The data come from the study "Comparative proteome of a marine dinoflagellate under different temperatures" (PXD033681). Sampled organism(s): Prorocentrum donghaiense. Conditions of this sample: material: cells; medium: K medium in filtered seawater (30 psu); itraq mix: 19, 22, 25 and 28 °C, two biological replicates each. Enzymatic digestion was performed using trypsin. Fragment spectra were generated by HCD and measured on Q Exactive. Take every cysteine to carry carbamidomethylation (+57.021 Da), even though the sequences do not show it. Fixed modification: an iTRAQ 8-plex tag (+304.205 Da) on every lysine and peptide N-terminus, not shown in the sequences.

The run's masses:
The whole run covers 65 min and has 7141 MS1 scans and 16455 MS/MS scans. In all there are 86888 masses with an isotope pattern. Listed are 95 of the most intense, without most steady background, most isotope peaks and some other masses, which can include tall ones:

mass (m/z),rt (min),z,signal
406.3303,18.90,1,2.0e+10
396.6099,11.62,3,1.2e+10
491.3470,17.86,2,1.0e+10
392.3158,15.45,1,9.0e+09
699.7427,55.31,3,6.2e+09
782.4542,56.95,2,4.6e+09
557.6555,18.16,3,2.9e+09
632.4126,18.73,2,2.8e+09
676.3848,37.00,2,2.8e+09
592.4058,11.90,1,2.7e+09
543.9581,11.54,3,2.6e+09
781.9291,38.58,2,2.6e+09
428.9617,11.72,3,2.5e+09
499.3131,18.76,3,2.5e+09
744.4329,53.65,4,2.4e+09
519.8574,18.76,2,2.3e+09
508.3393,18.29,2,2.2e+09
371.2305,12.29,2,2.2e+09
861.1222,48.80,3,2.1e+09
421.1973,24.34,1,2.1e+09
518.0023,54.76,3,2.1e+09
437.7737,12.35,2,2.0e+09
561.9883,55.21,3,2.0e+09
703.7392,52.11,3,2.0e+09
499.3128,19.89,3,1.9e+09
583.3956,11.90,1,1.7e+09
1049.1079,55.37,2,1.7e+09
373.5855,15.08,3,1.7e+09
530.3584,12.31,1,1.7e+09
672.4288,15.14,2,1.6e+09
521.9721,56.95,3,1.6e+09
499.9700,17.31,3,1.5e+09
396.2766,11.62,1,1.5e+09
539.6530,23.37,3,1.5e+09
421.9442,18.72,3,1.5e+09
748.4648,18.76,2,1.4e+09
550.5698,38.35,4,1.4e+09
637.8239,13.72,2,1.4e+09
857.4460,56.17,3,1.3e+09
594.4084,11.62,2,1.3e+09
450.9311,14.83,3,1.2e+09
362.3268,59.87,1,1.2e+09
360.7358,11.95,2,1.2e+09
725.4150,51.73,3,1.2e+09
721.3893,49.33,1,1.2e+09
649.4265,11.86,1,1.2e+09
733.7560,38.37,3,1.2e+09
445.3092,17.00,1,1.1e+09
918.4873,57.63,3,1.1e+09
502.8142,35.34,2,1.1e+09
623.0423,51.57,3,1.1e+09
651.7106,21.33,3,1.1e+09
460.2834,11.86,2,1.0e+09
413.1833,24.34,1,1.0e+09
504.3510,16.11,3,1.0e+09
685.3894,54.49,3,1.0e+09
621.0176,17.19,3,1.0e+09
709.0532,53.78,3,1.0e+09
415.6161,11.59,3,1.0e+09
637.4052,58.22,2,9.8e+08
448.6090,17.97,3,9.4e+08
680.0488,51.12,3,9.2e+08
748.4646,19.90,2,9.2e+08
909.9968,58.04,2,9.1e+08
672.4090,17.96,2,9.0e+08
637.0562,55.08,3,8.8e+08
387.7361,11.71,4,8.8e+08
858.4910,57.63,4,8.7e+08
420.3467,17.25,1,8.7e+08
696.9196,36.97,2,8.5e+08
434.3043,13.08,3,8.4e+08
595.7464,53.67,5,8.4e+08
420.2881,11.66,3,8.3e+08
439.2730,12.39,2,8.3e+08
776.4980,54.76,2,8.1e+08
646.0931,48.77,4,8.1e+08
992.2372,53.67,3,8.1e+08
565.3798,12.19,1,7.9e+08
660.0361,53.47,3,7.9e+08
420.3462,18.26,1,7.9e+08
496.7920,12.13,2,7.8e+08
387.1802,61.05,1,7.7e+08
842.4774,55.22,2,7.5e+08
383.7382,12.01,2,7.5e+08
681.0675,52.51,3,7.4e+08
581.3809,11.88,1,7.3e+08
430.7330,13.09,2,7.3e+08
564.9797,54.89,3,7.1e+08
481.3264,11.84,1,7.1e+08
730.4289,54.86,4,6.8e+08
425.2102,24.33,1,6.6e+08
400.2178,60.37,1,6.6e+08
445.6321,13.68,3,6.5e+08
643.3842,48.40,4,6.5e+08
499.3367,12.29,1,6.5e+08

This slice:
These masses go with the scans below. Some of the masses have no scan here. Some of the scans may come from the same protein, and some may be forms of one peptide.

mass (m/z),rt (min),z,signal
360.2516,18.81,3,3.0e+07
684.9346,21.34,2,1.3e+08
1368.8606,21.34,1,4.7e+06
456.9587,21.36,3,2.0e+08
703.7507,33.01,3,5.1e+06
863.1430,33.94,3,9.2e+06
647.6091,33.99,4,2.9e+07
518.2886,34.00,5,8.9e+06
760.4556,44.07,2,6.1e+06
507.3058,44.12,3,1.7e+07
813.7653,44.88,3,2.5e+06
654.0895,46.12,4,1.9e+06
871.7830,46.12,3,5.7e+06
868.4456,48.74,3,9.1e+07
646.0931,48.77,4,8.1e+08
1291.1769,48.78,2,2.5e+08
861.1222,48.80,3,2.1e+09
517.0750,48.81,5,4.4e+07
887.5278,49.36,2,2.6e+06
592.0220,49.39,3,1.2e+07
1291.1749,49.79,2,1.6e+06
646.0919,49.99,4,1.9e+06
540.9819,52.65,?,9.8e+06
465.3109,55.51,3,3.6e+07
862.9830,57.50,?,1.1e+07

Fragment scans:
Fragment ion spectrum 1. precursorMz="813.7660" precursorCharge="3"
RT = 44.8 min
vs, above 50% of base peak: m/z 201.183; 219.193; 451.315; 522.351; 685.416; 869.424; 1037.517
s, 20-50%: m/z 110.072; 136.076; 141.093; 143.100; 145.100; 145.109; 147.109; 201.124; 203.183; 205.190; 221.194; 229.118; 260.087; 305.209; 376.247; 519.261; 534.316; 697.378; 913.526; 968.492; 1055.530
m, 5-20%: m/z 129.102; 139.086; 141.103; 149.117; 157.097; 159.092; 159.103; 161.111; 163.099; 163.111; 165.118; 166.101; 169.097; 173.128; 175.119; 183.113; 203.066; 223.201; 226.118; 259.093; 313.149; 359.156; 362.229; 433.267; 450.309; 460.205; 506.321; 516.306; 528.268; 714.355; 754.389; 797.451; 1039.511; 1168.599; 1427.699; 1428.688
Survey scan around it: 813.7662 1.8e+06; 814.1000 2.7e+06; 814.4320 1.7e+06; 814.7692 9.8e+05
Peptide call: AGTYGDVSLSDGVVEYAK
P(correct): 99%
Not ruled out: n/a
Protein: ribulose-bisphosphate carboxylase (rbcL, U3NHZ5, Prorocentrum donghaiense)
Ion assignments:
129.102  GV-CO internal
136.076  imm Y
157.097  GV internal
203.066  SD internal
229.118  VE internal
260.087  SDG internal
305.209  intact tag
359.156  GDVS internal
376.247  b1
433.267  b2
451.315  y1
506.321  a3
516.306  b3-H2O
522.351  y2
534.316  b3
685.416  y3
697.378  b4
754.389  b5
869.424  b6
913.526  y5
968.492  b7
1037.517  b8-H2O
1055.530  b8
1168.599  b9
1427.699  b12

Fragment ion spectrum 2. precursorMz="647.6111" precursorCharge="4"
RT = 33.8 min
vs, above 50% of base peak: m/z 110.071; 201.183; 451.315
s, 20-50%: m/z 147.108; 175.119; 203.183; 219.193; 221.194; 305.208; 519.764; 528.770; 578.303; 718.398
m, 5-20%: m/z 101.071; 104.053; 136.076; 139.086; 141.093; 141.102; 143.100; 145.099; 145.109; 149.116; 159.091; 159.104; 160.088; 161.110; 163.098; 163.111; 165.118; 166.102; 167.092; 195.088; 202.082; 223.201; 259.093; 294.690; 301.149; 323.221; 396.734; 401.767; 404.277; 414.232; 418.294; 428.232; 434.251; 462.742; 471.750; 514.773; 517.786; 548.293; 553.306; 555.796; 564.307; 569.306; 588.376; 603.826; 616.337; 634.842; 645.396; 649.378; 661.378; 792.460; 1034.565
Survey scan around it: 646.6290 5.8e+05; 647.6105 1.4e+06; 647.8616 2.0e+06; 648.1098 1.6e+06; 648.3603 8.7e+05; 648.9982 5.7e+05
Peptide call: ENLGHSNVILTAGGGAFGHK
P(correct): 99%
Not ruled out: n/a
Protein: ribulose-bisphosphate carboxylase (rbcL, U3NHZ5, Prorocentrum donghaiense)
Ion assignments:
110.071  imm H
167.092  GH-CO internal
195.088  GH internal
202.082  SN internal
294.690  y2^2+
301.149  SNV internal
305.208  intact tag
396.734  y4^2+
414.232  SNVI internal
428.232  b5^2+
434.251  b1
451.315  y1
462.742  b6-H2O^2+
471.750  b6^2+
517.786  y8^2+
519.764  b7-H2O^2+
528.770  b7^2+
548.293  b2
553.306  y9^2+
569.306  b8-H2O^2+
578.303  b8^2+
588.376  y2
603.826  y10^2+
634.842  b9^2+
645.396  y3
661.378  b3
718.398  b4
792.460  y4
1034.565  y8

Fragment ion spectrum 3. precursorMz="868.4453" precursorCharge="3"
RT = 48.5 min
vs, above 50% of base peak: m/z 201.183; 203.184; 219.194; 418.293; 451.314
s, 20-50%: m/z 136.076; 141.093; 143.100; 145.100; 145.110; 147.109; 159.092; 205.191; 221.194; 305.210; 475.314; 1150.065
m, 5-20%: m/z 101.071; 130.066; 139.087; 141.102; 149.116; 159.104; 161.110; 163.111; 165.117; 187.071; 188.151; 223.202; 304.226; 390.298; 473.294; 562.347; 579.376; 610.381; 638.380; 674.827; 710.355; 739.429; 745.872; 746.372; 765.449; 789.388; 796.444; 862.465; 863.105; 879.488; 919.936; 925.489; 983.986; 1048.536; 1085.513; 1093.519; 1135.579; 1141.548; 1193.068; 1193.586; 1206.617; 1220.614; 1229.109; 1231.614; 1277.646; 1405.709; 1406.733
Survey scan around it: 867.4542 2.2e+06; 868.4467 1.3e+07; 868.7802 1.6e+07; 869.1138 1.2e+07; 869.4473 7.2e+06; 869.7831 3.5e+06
Peptide call: no peptide assigned

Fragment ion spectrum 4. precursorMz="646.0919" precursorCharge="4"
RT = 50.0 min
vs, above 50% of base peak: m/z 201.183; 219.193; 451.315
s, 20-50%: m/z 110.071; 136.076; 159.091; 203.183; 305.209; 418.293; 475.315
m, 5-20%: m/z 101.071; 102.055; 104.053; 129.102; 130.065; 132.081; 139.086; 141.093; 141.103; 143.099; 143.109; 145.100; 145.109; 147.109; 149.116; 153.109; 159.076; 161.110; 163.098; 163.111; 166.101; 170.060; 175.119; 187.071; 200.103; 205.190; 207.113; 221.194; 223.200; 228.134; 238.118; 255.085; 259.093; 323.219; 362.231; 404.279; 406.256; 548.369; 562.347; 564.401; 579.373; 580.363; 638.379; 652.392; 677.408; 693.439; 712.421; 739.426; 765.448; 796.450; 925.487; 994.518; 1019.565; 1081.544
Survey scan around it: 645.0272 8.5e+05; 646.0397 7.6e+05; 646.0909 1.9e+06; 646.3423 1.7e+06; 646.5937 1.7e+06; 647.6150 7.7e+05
Peptide call: LGYTGESSVQAASFNWQK
P(correct): 99%
Not ruled out: n/a
Protein: ribulose-bisphosphate carboxylase (rbcL, U3NHZ5, Prorocentrum donghaiense)
Ion assignments:
101.071  imm Q
102.055  imm E
136.076  imm Y
159.091  imm W
305.209  intact tag
418.293  b1
451.315  y1
475.315  b2
562.347  y2-NH3
579.373  y2
638.379  b3
739.426  b4
765.448  y3
796.450  b5
925.487  b6
994.518  b7-H2O
1081.544  b8-H2O

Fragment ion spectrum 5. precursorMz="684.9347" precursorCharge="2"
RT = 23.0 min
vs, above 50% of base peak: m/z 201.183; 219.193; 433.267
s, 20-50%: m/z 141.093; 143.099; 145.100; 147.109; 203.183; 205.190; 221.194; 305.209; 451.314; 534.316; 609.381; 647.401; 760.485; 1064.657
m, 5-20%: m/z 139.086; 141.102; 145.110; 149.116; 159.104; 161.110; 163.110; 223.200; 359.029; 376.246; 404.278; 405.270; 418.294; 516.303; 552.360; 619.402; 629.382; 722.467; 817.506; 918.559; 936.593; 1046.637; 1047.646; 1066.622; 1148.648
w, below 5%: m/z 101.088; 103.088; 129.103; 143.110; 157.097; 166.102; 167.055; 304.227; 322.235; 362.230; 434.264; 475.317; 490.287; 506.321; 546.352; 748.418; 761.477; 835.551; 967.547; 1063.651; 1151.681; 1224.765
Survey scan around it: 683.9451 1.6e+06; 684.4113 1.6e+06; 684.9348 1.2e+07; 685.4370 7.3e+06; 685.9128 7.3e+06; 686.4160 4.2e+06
Peptide call: QTLLGTK
P(correct): 90%
Not ruled out: n/a
Protein: fructose-bisphosphate aldolase (PCOR1329_LOCUS46059, A0ABN9U939, Prorocentrum cordatum)
Ion assignments:
305.209  intact tag
405.270  a1
433.267  b1
451.314  y1
506.321  a2
516.303  b2-H2O
534.316  b2
552.360  y2
609.381  y3
619.402  a3
629.382  b3-H2O
647.401  b3
722.467  y4
760.485  b4
817.506  b5
835.551  y5
918.559  b6
936.593  y6

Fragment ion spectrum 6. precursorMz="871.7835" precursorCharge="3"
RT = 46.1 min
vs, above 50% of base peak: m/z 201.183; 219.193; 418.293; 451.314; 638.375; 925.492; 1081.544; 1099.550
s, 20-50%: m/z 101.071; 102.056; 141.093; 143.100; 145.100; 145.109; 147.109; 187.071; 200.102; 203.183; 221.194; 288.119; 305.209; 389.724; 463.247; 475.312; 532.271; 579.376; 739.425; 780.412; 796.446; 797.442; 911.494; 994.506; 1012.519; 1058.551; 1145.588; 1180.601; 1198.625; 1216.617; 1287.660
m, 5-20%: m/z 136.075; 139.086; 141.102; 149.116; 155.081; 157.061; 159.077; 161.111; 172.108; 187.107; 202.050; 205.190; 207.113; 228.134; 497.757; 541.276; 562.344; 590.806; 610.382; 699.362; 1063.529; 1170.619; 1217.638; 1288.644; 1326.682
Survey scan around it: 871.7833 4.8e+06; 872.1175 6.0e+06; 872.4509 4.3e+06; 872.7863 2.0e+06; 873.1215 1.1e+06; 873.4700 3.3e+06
Relative to scan 4, this peptide measures about 31.99 Da heavier. The peaks in common include scan 4's b1, b2, b3, b4, b5, b6, y1 and y2. Moved by the same mass: that scan's y3 to 797.442.
Peptide call: LGYTGESSVQAASFNW[+31.9898]QK
P(correct): 90%
Not ruled out: n/a
Protein: ribulose-bisphosphate carboxylase (rbcL, U3NHZ5, Prorocentrum donghaiense)
Ion assignments:
101.071  imm Q
102.056  imm E
136.075  imm Y
159.077  TG internal
172.108  QA-CO internal
187.071  GE internal
187.107  SV internal
200.102  QA internal
228.134  VQ internal
288.119  TGE internal
305.209  intact tag
418.293  b1
451.314  y1
475.312  b2
562.344  y2-NH3
579.376  y2
610.382  a3
638.375  b3
699.362  y9-H2O^2+
739.425  b4
780.412  y3-NH3
796.446  b5
797.442  y3
911.494  y4
925.492  b6
994.506  b7-H2O
1012.519  b7
1058.551  y5
1081.544  b8-H2O
1099.550  b8
1145.588  y6
1170.619  a9
1180.601  b9-H2O
1198.625  b9
1216.617  y7
1287.660  y8
1326.682  b10

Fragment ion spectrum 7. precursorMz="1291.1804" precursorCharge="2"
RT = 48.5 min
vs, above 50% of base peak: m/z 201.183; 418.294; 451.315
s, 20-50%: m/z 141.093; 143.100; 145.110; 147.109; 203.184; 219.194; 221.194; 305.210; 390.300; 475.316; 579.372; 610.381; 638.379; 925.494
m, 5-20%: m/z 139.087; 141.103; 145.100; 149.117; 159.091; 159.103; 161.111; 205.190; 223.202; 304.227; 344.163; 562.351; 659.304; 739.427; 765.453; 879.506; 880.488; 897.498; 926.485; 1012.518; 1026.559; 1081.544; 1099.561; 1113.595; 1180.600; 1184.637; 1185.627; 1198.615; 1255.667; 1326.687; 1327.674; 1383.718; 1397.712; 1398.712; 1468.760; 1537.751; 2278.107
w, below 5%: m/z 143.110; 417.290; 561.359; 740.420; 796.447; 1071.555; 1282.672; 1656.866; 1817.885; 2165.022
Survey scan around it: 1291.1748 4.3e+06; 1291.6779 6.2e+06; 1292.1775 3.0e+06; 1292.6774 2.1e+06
The same neutral mass as scan 4, at another charge, but 2 min earlier. The peaks in common include scan 4's b2, b3, b4, b5, b6, y1, y2 and y3.
Peptide call: LGYTGESSVQAASFNWQK
P(correct): 99%
Not ruled out: n/a
Protein: ribulose-bisphosphate carboxylase (rbcL, U3NHZ5, Prorocentrum donghaiense)
Ion assignments:
159.091  imm W
305.210  intact tag
390.300  a1
418.294  b1
451.315  y1
475.316  b2
562.351  y2-NH3
579.372  y2
610.381  a3
638.379  b3
739.427  b4
765.453  y3
796.447  b5
879.506  y4
897.498  a6
925.494  b6
1012.518  b7
1026.559  y5
1071.555  a8
1081.544  b8-H2O
1099.561  b8
1113.595  y6
1180.600  b9-H2O
1184.637  y7
1198.615  b9
1255.667  y8
1282.672  precursor-NH3^2+
1326.687  b10
1383.718  y9
1397.712  b11
1398.712  b11 M+1
1468.760  b12
1537.751  b13-H2O
1656.866  y12

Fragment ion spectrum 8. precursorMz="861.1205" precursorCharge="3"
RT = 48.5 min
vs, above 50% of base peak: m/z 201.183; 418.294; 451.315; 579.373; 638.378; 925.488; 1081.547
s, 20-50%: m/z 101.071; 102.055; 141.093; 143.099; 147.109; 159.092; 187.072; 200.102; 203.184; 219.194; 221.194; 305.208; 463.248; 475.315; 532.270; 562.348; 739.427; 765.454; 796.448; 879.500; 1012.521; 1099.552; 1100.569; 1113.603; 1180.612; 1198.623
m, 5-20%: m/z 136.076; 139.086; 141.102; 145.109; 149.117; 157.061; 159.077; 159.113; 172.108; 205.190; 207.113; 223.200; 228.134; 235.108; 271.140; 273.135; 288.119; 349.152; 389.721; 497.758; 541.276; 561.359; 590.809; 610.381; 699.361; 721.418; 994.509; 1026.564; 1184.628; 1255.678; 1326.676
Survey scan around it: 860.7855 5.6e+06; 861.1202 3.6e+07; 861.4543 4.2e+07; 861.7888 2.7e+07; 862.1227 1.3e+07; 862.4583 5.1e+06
Same neutral mass as scan 4, at another charge, but 2 min earlier. Shared peaks include that scan's b2, b3, b4, b5, b6, y1, y2 and y3.
Peptide call: LGYTGESSVQAASFNWQK
P(correct): 99%
Not ruled out: n/a
Protein: ribulose-bisphosphate carboxylase (rbcL, U3NHZ5, Prorocentrum donghaiense)
Ion assignments:
101.071  imm Q
102.055  imm E
136.076  imm Y
159.077  TG internal
159.092  imm W
172.108  QA-CO internal
187.072  GE internal
200.102  QA internal
207.113  SF-CO internal
228.134  VQ internal
235.108  SF internal
271.140  QAA internal
288.119  TGE internal
349.152  SFN internal
418.294  b1
451.315  y1
475.315  b2
561.359  y2-H2O
562.348  y2-NH3
579.373  y2
610.381  a3
638.378  b3
721.418  b4-H2O
739.427  b4
765.454  y3
796.448  b5
879.500  y4
925.488  b6
994.509  b7-H2O
1012.521  b7
1026.564  y5
1081.547  b8-H2O
1099.552  b8
1113.603  y6
1180.612  b9-H2O
1184.628  y7
1198.623  b9
1255.678  y8
1326.676  b10

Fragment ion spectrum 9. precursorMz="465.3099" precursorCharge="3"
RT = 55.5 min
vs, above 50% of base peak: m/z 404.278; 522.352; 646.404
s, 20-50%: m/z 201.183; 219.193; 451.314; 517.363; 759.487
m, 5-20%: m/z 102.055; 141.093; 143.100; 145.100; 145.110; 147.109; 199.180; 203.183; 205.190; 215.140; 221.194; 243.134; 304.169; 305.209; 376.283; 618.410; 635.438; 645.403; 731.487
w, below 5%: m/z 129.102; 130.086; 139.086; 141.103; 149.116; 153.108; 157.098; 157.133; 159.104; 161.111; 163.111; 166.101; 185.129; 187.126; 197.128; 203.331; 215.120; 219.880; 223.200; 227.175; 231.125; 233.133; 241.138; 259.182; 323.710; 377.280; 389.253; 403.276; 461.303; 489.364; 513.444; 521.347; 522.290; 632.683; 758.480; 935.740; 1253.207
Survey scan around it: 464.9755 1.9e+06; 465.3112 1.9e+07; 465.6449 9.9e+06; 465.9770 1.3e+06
Peptide call: VLELLAK
P(correct): 45%
Not ruled out: VIEILAK - 45%
These differ only by I and L, which have the same mass.
Protein: Endonuclease/exonuclease/phosphatase domain-containing protein (PCOR1329_LOCUS24390, A0ABN9S0Q4, Prorocentrum cordatum)
Ion assignments, taking the likeliest candidate:
102.055  imm E
157.133  LA-CO internal
185.129  LA internal
199.180  LL-CO internal
215.140  LE-CO internal
227.175  LL internal
243.134  LE internal
305.209  intact tag
376.283  a1
404.278  b1
451.314  y1
489.364  a2
517.363  b2
522.352  y2
618.410  a3
635.438  y3
646.404  b3
731.487  y4-NH3
759.487  b4

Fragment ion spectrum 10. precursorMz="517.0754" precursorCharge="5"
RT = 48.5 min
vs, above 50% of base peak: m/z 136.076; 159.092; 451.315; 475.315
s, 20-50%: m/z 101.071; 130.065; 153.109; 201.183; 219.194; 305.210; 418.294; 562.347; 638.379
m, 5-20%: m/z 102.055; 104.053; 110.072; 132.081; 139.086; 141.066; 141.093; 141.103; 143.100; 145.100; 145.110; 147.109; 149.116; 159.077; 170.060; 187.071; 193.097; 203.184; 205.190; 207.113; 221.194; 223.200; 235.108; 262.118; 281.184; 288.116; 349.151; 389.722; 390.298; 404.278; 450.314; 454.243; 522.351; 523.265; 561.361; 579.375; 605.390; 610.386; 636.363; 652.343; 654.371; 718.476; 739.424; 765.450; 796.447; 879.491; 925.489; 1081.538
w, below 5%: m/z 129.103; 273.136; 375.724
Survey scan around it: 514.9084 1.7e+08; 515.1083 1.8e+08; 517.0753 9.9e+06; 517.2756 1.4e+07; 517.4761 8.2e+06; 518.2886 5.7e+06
Same neutral mass as scan 8, at another charge and at about the same time. Recurring here: that scan's b3, b4, b5, b6, y1, y2, y3 and y4.
Peptide call: LGYTGESSVQAASFNWQK
P(correct): 99%
Not ruled out: n/a
Protein: ribulose-bisphosphate carboxylase (rbcL, U3NHZ5, Prorocentrum donghaiense)
Ion assignments:
101.071  imm Q
102.055  imm E
136.076  imm Y
141.066  TG-H2O internal
159.077  TG internal
159.092  imm W
187.071  GE internal
207.113  SF-CO internal
235.108  SF internal
262.118  FN internal
288.116  TGE internal
305.210  intact tag
349.151  SFN internal
390.298  a1
418.294  b1
451.315  y1
475.315  b2
561.361  y2-H2O
562.347  y2-NH3
579.375  y2
610.386  a3
638.379  b3
739.424  b4
765.450  y3
796.447  b5
879.491  y4
925.489  b6
1081.538  b8-H2O

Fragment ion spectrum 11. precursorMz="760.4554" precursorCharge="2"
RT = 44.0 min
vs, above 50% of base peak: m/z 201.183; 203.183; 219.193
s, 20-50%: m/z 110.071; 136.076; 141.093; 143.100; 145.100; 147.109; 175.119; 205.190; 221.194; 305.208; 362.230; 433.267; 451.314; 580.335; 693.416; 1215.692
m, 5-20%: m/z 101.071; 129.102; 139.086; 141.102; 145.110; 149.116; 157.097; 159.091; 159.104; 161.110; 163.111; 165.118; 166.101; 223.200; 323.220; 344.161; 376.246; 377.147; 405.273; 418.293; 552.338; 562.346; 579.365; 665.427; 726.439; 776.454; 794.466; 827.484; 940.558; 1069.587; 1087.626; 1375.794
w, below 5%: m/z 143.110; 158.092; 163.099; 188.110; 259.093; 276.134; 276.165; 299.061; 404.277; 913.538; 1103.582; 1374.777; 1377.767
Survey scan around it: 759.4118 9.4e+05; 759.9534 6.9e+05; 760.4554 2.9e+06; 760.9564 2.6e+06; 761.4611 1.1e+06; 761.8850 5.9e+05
Peptide call: GAFLTFQK
P(correct): 99%
Not ruled out: n/a
Protein: ribulose-bisphosphate carboxylase (rbcL, U3NHZ5, Prorocentrum donghaiense)
Ion assignments:
101.071  imm Q
305.208  intact tag
362.230  b1
405.273  a2
433.267  b2
451.314  y1
552.338  a3
562.346  y2-NH3
579.365  y2
580.335  b3
693.416  b4
726.439  y3
776.454  b5-H2O
794.466  b5
827.484  y4
940.558  y5
1069.587  b7
1087.626  y6

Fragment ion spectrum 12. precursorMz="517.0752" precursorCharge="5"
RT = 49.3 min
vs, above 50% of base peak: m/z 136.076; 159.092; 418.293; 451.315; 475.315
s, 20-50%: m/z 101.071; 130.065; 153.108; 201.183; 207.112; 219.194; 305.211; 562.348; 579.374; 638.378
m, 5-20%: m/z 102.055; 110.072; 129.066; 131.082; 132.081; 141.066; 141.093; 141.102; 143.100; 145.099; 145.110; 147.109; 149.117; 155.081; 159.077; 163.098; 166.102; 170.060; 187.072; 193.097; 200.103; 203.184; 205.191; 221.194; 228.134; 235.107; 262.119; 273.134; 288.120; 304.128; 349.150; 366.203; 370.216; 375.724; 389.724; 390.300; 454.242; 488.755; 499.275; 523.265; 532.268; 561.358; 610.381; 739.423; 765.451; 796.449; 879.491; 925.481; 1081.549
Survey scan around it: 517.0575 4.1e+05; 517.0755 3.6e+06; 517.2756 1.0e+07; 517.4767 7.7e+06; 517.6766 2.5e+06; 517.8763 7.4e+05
Same neutral mass as scan 8, in a different charge state. Shared peaks include that scan's b3, b4, b5, b6, y1, y2, y3 and y4.
Peptide call: LGYTGESSVQAASFNWQK
P(correct): 99%
Not ruled out: n/a
Protein: ribulose-bisphosphate carboxylase (rbcL, U3NHZ5, Prorocentrum donghaiense)
Ion assignments:
101.071  imm Q
102.055  imm E
131.082  TG-CO internal
136.076  imm Y
141.066  TG-H2O internal
159.077  TG internal
159.092  imm W
187.072  GE internal
200.103  QA internal
207.112  SF-CO internal
228.134  VQ internal
235.107  SF internal
262.119  FN internal
288.120  TGE internal
305.211  intact tag
349.150  SFN internal
390.300  a1
418.293  b1
451.315  y1
475.315  b2
562.348  y2-NH3
579.374  y2
610.381  a3
638.378  b3
739.423  b4
765.451  y3
796.449  b5
879.491  y4
925.481  b6
1081.549  b8-H2O

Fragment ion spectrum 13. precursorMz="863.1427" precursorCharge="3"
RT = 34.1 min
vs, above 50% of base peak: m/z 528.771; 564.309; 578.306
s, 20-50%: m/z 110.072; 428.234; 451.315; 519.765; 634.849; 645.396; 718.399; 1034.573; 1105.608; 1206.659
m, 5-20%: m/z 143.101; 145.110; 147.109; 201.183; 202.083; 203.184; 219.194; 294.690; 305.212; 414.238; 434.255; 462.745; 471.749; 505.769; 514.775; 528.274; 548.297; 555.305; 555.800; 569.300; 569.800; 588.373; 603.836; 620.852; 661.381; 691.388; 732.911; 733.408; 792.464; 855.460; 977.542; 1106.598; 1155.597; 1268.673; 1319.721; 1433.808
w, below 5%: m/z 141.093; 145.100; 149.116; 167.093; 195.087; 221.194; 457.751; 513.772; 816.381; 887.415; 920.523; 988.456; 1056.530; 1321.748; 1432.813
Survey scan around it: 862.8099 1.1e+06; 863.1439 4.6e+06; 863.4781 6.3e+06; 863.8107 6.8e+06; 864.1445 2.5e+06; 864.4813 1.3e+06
The same neutral mass as scan 2, at another charge and at about the same time. Shared peaks include scan 2's b9^2+, y1, y2, y2^2+, y3, y4, y8 and y10^2+.
Peptide call: ENLGHSNVILTAGGGAFGHK
P(correct): 99%
Not ruled out: n/a
Protein: ribulose-bisphosphate carboxylase (rbcL, U3NHZ5, Prorocentrum donghaiense)
Ion assignments:
110.072  imm H
167.093  GH-CO internal
195.087  GH internal
202.083  SN internal
294.690  y2^2+
305.212  intact tag
428.234  b5^2+
434.255  b1
451.315  y1
462.745  b6-H2O^2+
471.749  b6^2+
519.765  b7-H2O^2+
528.771  b7^2+
548.297  b2
569.300  b8-H2O^2+
569.800  b8-NH3^2+
578.306  b8^2+
588.373  y2
603.836  y10^2+
634.849  b9^2+
645.396  y3
661.381  b3
691.388  b10^2+
718.399  b4
732.911  b11-H2O^2+
733.408  b11-NH3^2+
792.464  y4
855.460  b5
920.523  y6
977.542  y7
1034.573  y8
1056.530  b7
1105.608  y9
1155.597  b8
1206.659  y10
1268.673  b9
1319.721  y11
1432.813  y12

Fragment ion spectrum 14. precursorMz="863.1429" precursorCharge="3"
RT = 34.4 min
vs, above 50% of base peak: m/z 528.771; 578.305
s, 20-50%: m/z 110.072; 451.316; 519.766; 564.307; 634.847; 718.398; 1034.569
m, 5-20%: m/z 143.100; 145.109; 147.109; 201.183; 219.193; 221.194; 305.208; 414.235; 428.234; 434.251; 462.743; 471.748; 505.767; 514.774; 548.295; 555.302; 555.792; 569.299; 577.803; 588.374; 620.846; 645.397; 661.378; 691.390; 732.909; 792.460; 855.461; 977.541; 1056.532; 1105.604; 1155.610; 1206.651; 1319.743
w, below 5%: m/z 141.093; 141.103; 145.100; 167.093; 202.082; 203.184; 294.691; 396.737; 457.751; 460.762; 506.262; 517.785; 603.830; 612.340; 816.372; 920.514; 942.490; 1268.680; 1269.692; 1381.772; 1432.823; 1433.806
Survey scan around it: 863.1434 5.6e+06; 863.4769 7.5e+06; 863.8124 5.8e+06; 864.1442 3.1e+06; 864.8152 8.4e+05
Same precursor as scan 13 and at about the same time. Recurring here: that scan's y6, y7, y8, y9, y10, y10^2+, y11 and y12.
Peptide call: ENLGHSNVILTAGGGAFGHK
P(correct): 99%
Not ruled out: n/a
Protein: ribulose-bisphosphate carboxylase (rbcL, U3NHZ5, Prorocentrum donghaiense)
Ion assignments:
110.072  imm H
202.082  SN internal
294.691  y2^2+
396.737  y4^2+
414.235  SNVI internal
428.234  b5^2+
434.251  b1
451.316  y1
460.762  y6^2+
462.743  b6-H2O^2+
471.748  b6^2+
517.785  y8^2+
519.766  b7-H2O^2+
528.771  b7^2+
548.295  b2
569.299  b8-H2O^2+
578.305  b8^2+
588.374  y2
603.830  y10^2+
634.847  b9^2+
645.397  y3
661.378  b3
691.390  b10^2+
718.398  b4
732.909  b11-H2O^2+
792.460  y4
855.461  b5
920.514  y6
942.490  b6
977.541  y7
1034.569  y8
1056.532  b7
1105.604  y9
1155.610  b8
1206.651  y10
1268.680  b9
1269.692  b9 M+1
1319.743  y11
1381.772  b10
1432.823  y12

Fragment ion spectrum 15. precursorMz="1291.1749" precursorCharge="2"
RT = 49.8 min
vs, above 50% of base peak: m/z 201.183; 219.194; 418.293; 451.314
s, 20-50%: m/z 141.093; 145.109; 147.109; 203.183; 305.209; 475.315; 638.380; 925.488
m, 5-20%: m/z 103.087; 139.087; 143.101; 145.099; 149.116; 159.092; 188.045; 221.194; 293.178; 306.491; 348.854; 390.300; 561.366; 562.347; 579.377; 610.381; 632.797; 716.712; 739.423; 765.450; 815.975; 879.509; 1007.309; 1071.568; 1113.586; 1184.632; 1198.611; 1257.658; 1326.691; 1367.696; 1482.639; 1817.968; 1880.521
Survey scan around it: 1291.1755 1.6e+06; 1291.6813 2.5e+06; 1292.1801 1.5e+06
The same neutral mass as scan 4, at another charge and at about the same time. The peaks in common include scan 4's b1, b2, b3, b4, b6, y1, y2 and y3.
Peptide call: LGYTGESSVQAASFNWQK
P(correct): 99%
Not ruled out: n/a
Protein: ribulose-bisphosphate carboxylase (rbcL, U3NHZ5, Prorocentrum donghaiense)
Ion assignments:
159.092  imm W
305.209  intact tag
390.300  a1
418.293  b1
451.314  y1
475.315  b2
561.366  y2-H2O
562.347  y2-NH3
579.377  y2
610.381  a3
638.380  b3
739.423  b4
765.450  y3
879.509  y4
925.488  b6
1113.586  y6
1184.632  y7
1198.611  b9
1326.691  b10

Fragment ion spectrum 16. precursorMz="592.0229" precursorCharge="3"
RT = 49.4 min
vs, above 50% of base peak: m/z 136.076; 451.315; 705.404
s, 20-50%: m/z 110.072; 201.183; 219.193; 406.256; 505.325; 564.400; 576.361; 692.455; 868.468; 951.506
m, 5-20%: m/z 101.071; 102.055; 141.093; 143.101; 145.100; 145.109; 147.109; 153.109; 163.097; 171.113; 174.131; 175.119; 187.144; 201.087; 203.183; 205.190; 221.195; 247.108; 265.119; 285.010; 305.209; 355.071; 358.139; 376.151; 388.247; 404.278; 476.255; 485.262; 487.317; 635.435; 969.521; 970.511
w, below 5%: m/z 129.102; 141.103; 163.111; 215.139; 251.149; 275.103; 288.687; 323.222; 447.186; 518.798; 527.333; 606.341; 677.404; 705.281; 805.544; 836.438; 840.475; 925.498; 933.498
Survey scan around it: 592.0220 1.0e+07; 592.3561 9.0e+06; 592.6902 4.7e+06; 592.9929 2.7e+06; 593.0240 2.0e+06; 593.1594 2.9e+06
Peptide call: TVAEYTLGALK
P(correct): 99%
Not ruled out: n/a
Protein: fructose-bisphosphate aldolase (PCOR1329_LOCUS46059, A0ABN9U939, Prorocentrum cordatum)
Ion assignments:
102.055  imm E
136.076  imm Y
171.113  VA internal
187.144  TL-CO internal
201.087  AE internal
215.139  TL internal
247.108  YT-H2O internal
265.119  YT internal
305.209  intact tag
406.256  b1
451.315  y1
487.317  b2-H2O
505.325  b2
564.400  y2
576.361  b3
635.435  y3
677.404  a4
692.455  y4
705.404  b4
805.544  y5
840.475  a5
868.468  b5
951.506  b6-H2O
969.521  b6

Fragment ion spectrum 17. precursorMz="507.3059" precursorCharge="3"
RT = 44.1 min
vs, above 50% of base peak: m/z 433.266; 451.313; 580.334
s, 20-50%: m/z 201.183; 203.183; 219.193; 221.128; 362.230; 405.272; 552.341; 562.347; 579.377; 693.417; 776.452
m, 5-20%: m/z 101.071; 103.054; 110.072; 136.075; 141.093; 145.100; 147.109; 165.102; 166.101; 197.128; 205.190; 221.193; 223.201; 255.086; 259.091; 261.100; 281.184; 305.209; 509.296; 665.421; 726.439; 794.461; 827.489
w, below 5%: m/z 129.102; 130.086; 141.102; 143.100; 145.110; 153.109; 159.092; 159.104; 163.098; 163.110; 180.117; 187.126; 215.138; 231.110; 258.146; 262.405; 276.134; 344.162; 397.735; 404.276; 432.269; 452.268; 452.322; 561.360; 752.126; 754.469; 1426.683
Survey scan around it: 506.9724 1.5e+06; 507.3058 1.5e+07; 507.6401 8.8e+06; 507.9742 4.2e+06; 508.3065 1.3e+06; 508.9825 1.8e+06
The same neutral mass as scan 11, in a different charge state and at about the same time. The peaks in common include that scan's b2, b3, b4, b5, y1, y2, y3 and y4.
Peptide call: GAFLTFQK
P(correct): 99%
Not ruled out: n/a
Protein: ribulose-bisphosphate carboxylase (rbcL, U3NHZ5, Prorocentrum donghaiense)
Ion assignments:
101.071  imm Q
197.128  LT-H2O internal
215.138  LT internal
276.134  FQ internal
305.209  intact tag
362.230  b1
405.272  a2
433.266  b2
451.313  y1
552.341  a3
561.360  y2-H2O
562.347  y2-NH3
579.377  y2
580.334  b3
665.421  a4
693.417  b4
726.439  y3
776.452  b5-H2O
794.461  b5
827.489  y4

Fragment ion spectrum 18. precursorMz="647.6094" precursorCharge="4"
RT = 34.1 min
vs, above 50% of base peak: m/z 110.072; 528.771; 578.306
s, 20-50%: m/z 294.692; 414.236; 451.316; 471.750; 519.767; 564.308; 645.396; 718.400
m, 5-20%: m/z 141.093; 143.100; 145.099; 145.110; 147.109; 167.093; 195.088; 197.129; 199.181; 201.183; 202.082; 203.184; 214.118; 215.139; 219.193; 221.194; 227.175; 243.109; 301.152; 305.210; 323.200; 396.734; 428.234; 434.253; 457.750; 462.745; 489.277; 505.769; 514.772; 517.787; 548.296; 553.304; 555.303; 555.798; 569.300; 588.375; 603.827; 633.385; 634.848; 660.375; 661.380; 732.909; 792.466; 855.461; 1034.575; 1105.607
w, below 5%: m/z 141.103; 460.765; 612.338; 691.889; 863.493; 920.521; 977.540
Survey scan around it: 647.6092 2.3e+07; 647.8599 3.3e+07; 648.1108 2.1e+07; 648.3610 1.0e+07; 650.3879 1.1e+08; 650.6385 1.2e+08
The same neutral mass as scan 14, at another charge and at about the same time. The peaks in common include scan 14's y4^2+, y6, y6^2+, y7, y8, y8^2+, y9 and y10^2+.
Peptide call: ENLGHSNVILTAGGGAFGHK
P(correct): 99%
Not ruled out: n/a
Protein: ribulose-bisphosphate carboxylase (rbcL, U3NHZ5, Prorocentrum donghaiense)
Ion assignments:
110.072  imm H
167.093  GH-CO internal
195.088  GH internal
197.129  LT-H2O internal
199.181  IL-CO internal
202.082  SN internal
214.118  NV internal
215.139  LT internal
227.175  IL internal
243.109  AGGG internal
294.692  y2^2+
301.152  SNV internal
305.210  intact tag
323.200  y3^2+
396.734  y4^2+
414.236  SNVI internal
428.234  b5^2+
434.253  b1
451.316  y1
460.765  y6^2+
462.745  b6-H2O^2+
471.750  b6^2+
489.277  y7^2+
517.787  y8^2+
519.767  b7-H2O^2+
528.771  b7^2+
548.296  b2
553.304  y9^2+
569.300  b8-H2O^2+
578.306  b8^2+
588.375  y2
603.827  y10^2+
633.385  a3
634.848  b9^2+
645.396  y3
660.375  y11^2+
661.380  b3
718.400  b4
732.909  b11-H2O^2+
792.466  y4
855.461  b5
863.493  y5
920.521  y6
977.540  y7
1034.575  y8
1105.607  y9

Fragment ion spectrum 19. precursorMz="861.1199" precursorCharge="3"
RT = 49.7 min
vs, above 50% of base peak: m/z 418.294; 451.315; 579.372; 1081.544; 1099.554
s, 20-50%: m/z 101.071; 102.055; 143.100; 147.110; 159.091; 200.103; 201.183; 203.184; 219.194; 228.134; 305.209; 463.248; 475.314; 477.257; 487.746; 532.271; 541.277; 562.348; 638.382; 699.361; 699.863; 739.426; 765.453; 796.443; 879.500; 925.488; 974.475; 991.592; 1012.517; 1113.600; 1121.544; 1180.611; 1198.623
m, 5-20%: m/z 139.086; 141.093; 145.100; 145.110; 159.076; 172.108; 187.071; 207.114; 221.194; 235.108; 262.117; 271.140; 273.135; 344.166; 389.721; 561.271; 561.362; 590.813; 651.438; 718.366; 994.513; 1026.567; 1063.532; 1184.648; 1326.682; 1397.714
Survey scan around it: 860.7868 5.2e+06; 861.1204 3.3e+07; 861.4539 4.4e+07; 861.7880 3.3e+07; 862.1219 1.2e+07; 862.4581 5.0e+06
The same neutral mass as scan 4, at another charge and at about the same time. Recurring here: scan 4's b2, b3, b4, b5, b6, y1, y2 and y3.
Peptide call: LGYTGESSVQAASFNWQK
P(correct): 99%
Not ruled out: n/a
Protein: ribulose-bisphosphate carboxylase (rbcL, U3NHZ5, Prorocentrum donghaiense)
Ion assignments:
101.071  imm Q
102.055  imm E
159.076  TG internal
159.091  imm W
172.108  QA-CO internal
187.071  GE internal
200.103  QA internal
207.114  SF-CO internal
228.134  VQ internal
235.108  SF internal
262.117  FN internal
271.140  QAA internal
305.209  intact tag
418.294  b1
451.315  y1
475.314  b2
561.362  y2-H2O
562.348  y2-NH3
579.372  y2
638.382  b3
739.426  b4
765.453  y3
796.443  b5
879.500  y4
925.488  b6
994.513  b7-H2O
1012.517  b7
1026.567  y5
1081.544  b8-H2O
1099.554  b8
1113.600  y6
1180.611  b9-H2O
1184.648  y7
1198.623  b9
1326.682  b10
1397.714  b11

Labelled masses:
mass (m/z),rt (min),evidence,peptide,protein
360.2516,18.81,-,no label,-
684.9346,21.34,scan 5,QTLLGTK,fructose-bisphosphate aldolase (A0ABN9U939)
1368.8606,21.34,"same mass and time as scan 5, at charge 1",QTLLGTK,fructose-bisphosphate aldolase (A0ABN9U939)
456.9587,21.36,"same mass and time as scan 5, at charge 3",QTLLGTK,fructose-bisphosphate aldolase (A0ABN9U939)
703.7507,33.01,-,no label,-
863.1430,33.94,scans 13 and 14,ENLGHSNVILTAGGGAFGHK,rbcL
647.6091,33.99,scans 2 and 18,ENLGHSNVILTAGGGAFGHK,rbcL
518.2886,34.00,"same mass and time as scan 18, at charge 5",ENLGHSNVILTAGGGAFGHK,rbcL
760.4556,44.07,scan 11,GAFLTFQK,rbcL
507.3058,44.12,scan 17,GAFLTFQK,rbcL
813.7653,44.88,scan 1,AGTYGDVSLSDGVVEYAK,rbcL
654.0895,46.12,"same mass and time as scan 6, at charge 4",LGYTGESSVQAASFNW[+31.9898]QK,rbcL
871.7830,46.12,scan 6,LGYTGESSVQAASFNW[+31.9898]QK,rbcL
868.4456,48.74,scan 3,no label,-
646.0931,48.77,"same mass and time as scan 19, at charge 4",LGYTGESSVQAASFNWQK,rbcL
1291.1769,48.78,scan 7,LGYTGESSVQAASFNWQK,rbcL
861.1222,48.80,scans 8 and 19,LGYTGESSVQAASFNWQK,rbcL
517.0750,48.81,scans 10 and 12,LGYTGESSVQAASFNWQK,rbcL
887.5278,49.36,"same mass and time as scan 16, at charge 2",TVAEYTLGALK,fructose-bisphosphate aldolase (A0ABN9U939)
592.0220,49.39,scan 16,TVAEYTLGALK,fructose-bisphosphate aldolase (A0ABN9U939)
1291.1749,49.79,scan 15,LGYTGESSVQAASFNWQK,rbcL
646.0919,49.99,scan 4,LGYTGESSVQAASFNWQK,rbcL
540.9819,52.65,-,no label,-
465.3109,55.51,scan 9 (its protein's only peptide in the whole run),VLELLAK (I or L uncertain),Endonuclease/exonuclease/phosphatase domain-containing protein (A0ABN9S0Q4) (rests on one peptide)
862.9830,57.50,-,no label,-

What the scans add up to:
- Scans 1, 2, 4, 6, 7, 8, 10, 11, 12, 13, 14, 15, 17, 18 and 19: 4 peptides of ribulose-bisphosphate carboxylase (rbcL, U3NHZ5, Prorocentrum donghaiense). These scans cover residues 425-444, 466-483, 490-497 and 510-527 of its 637 residues.
- Scans 5 and 16: 2 peptides of fructose-bisphosphate aldolase (PCOR1329_LOCUS46059, A0ABN9U939, Prorocentrum cordatum). These scans cover residues 144-150 and 329-339 of its 444 residues.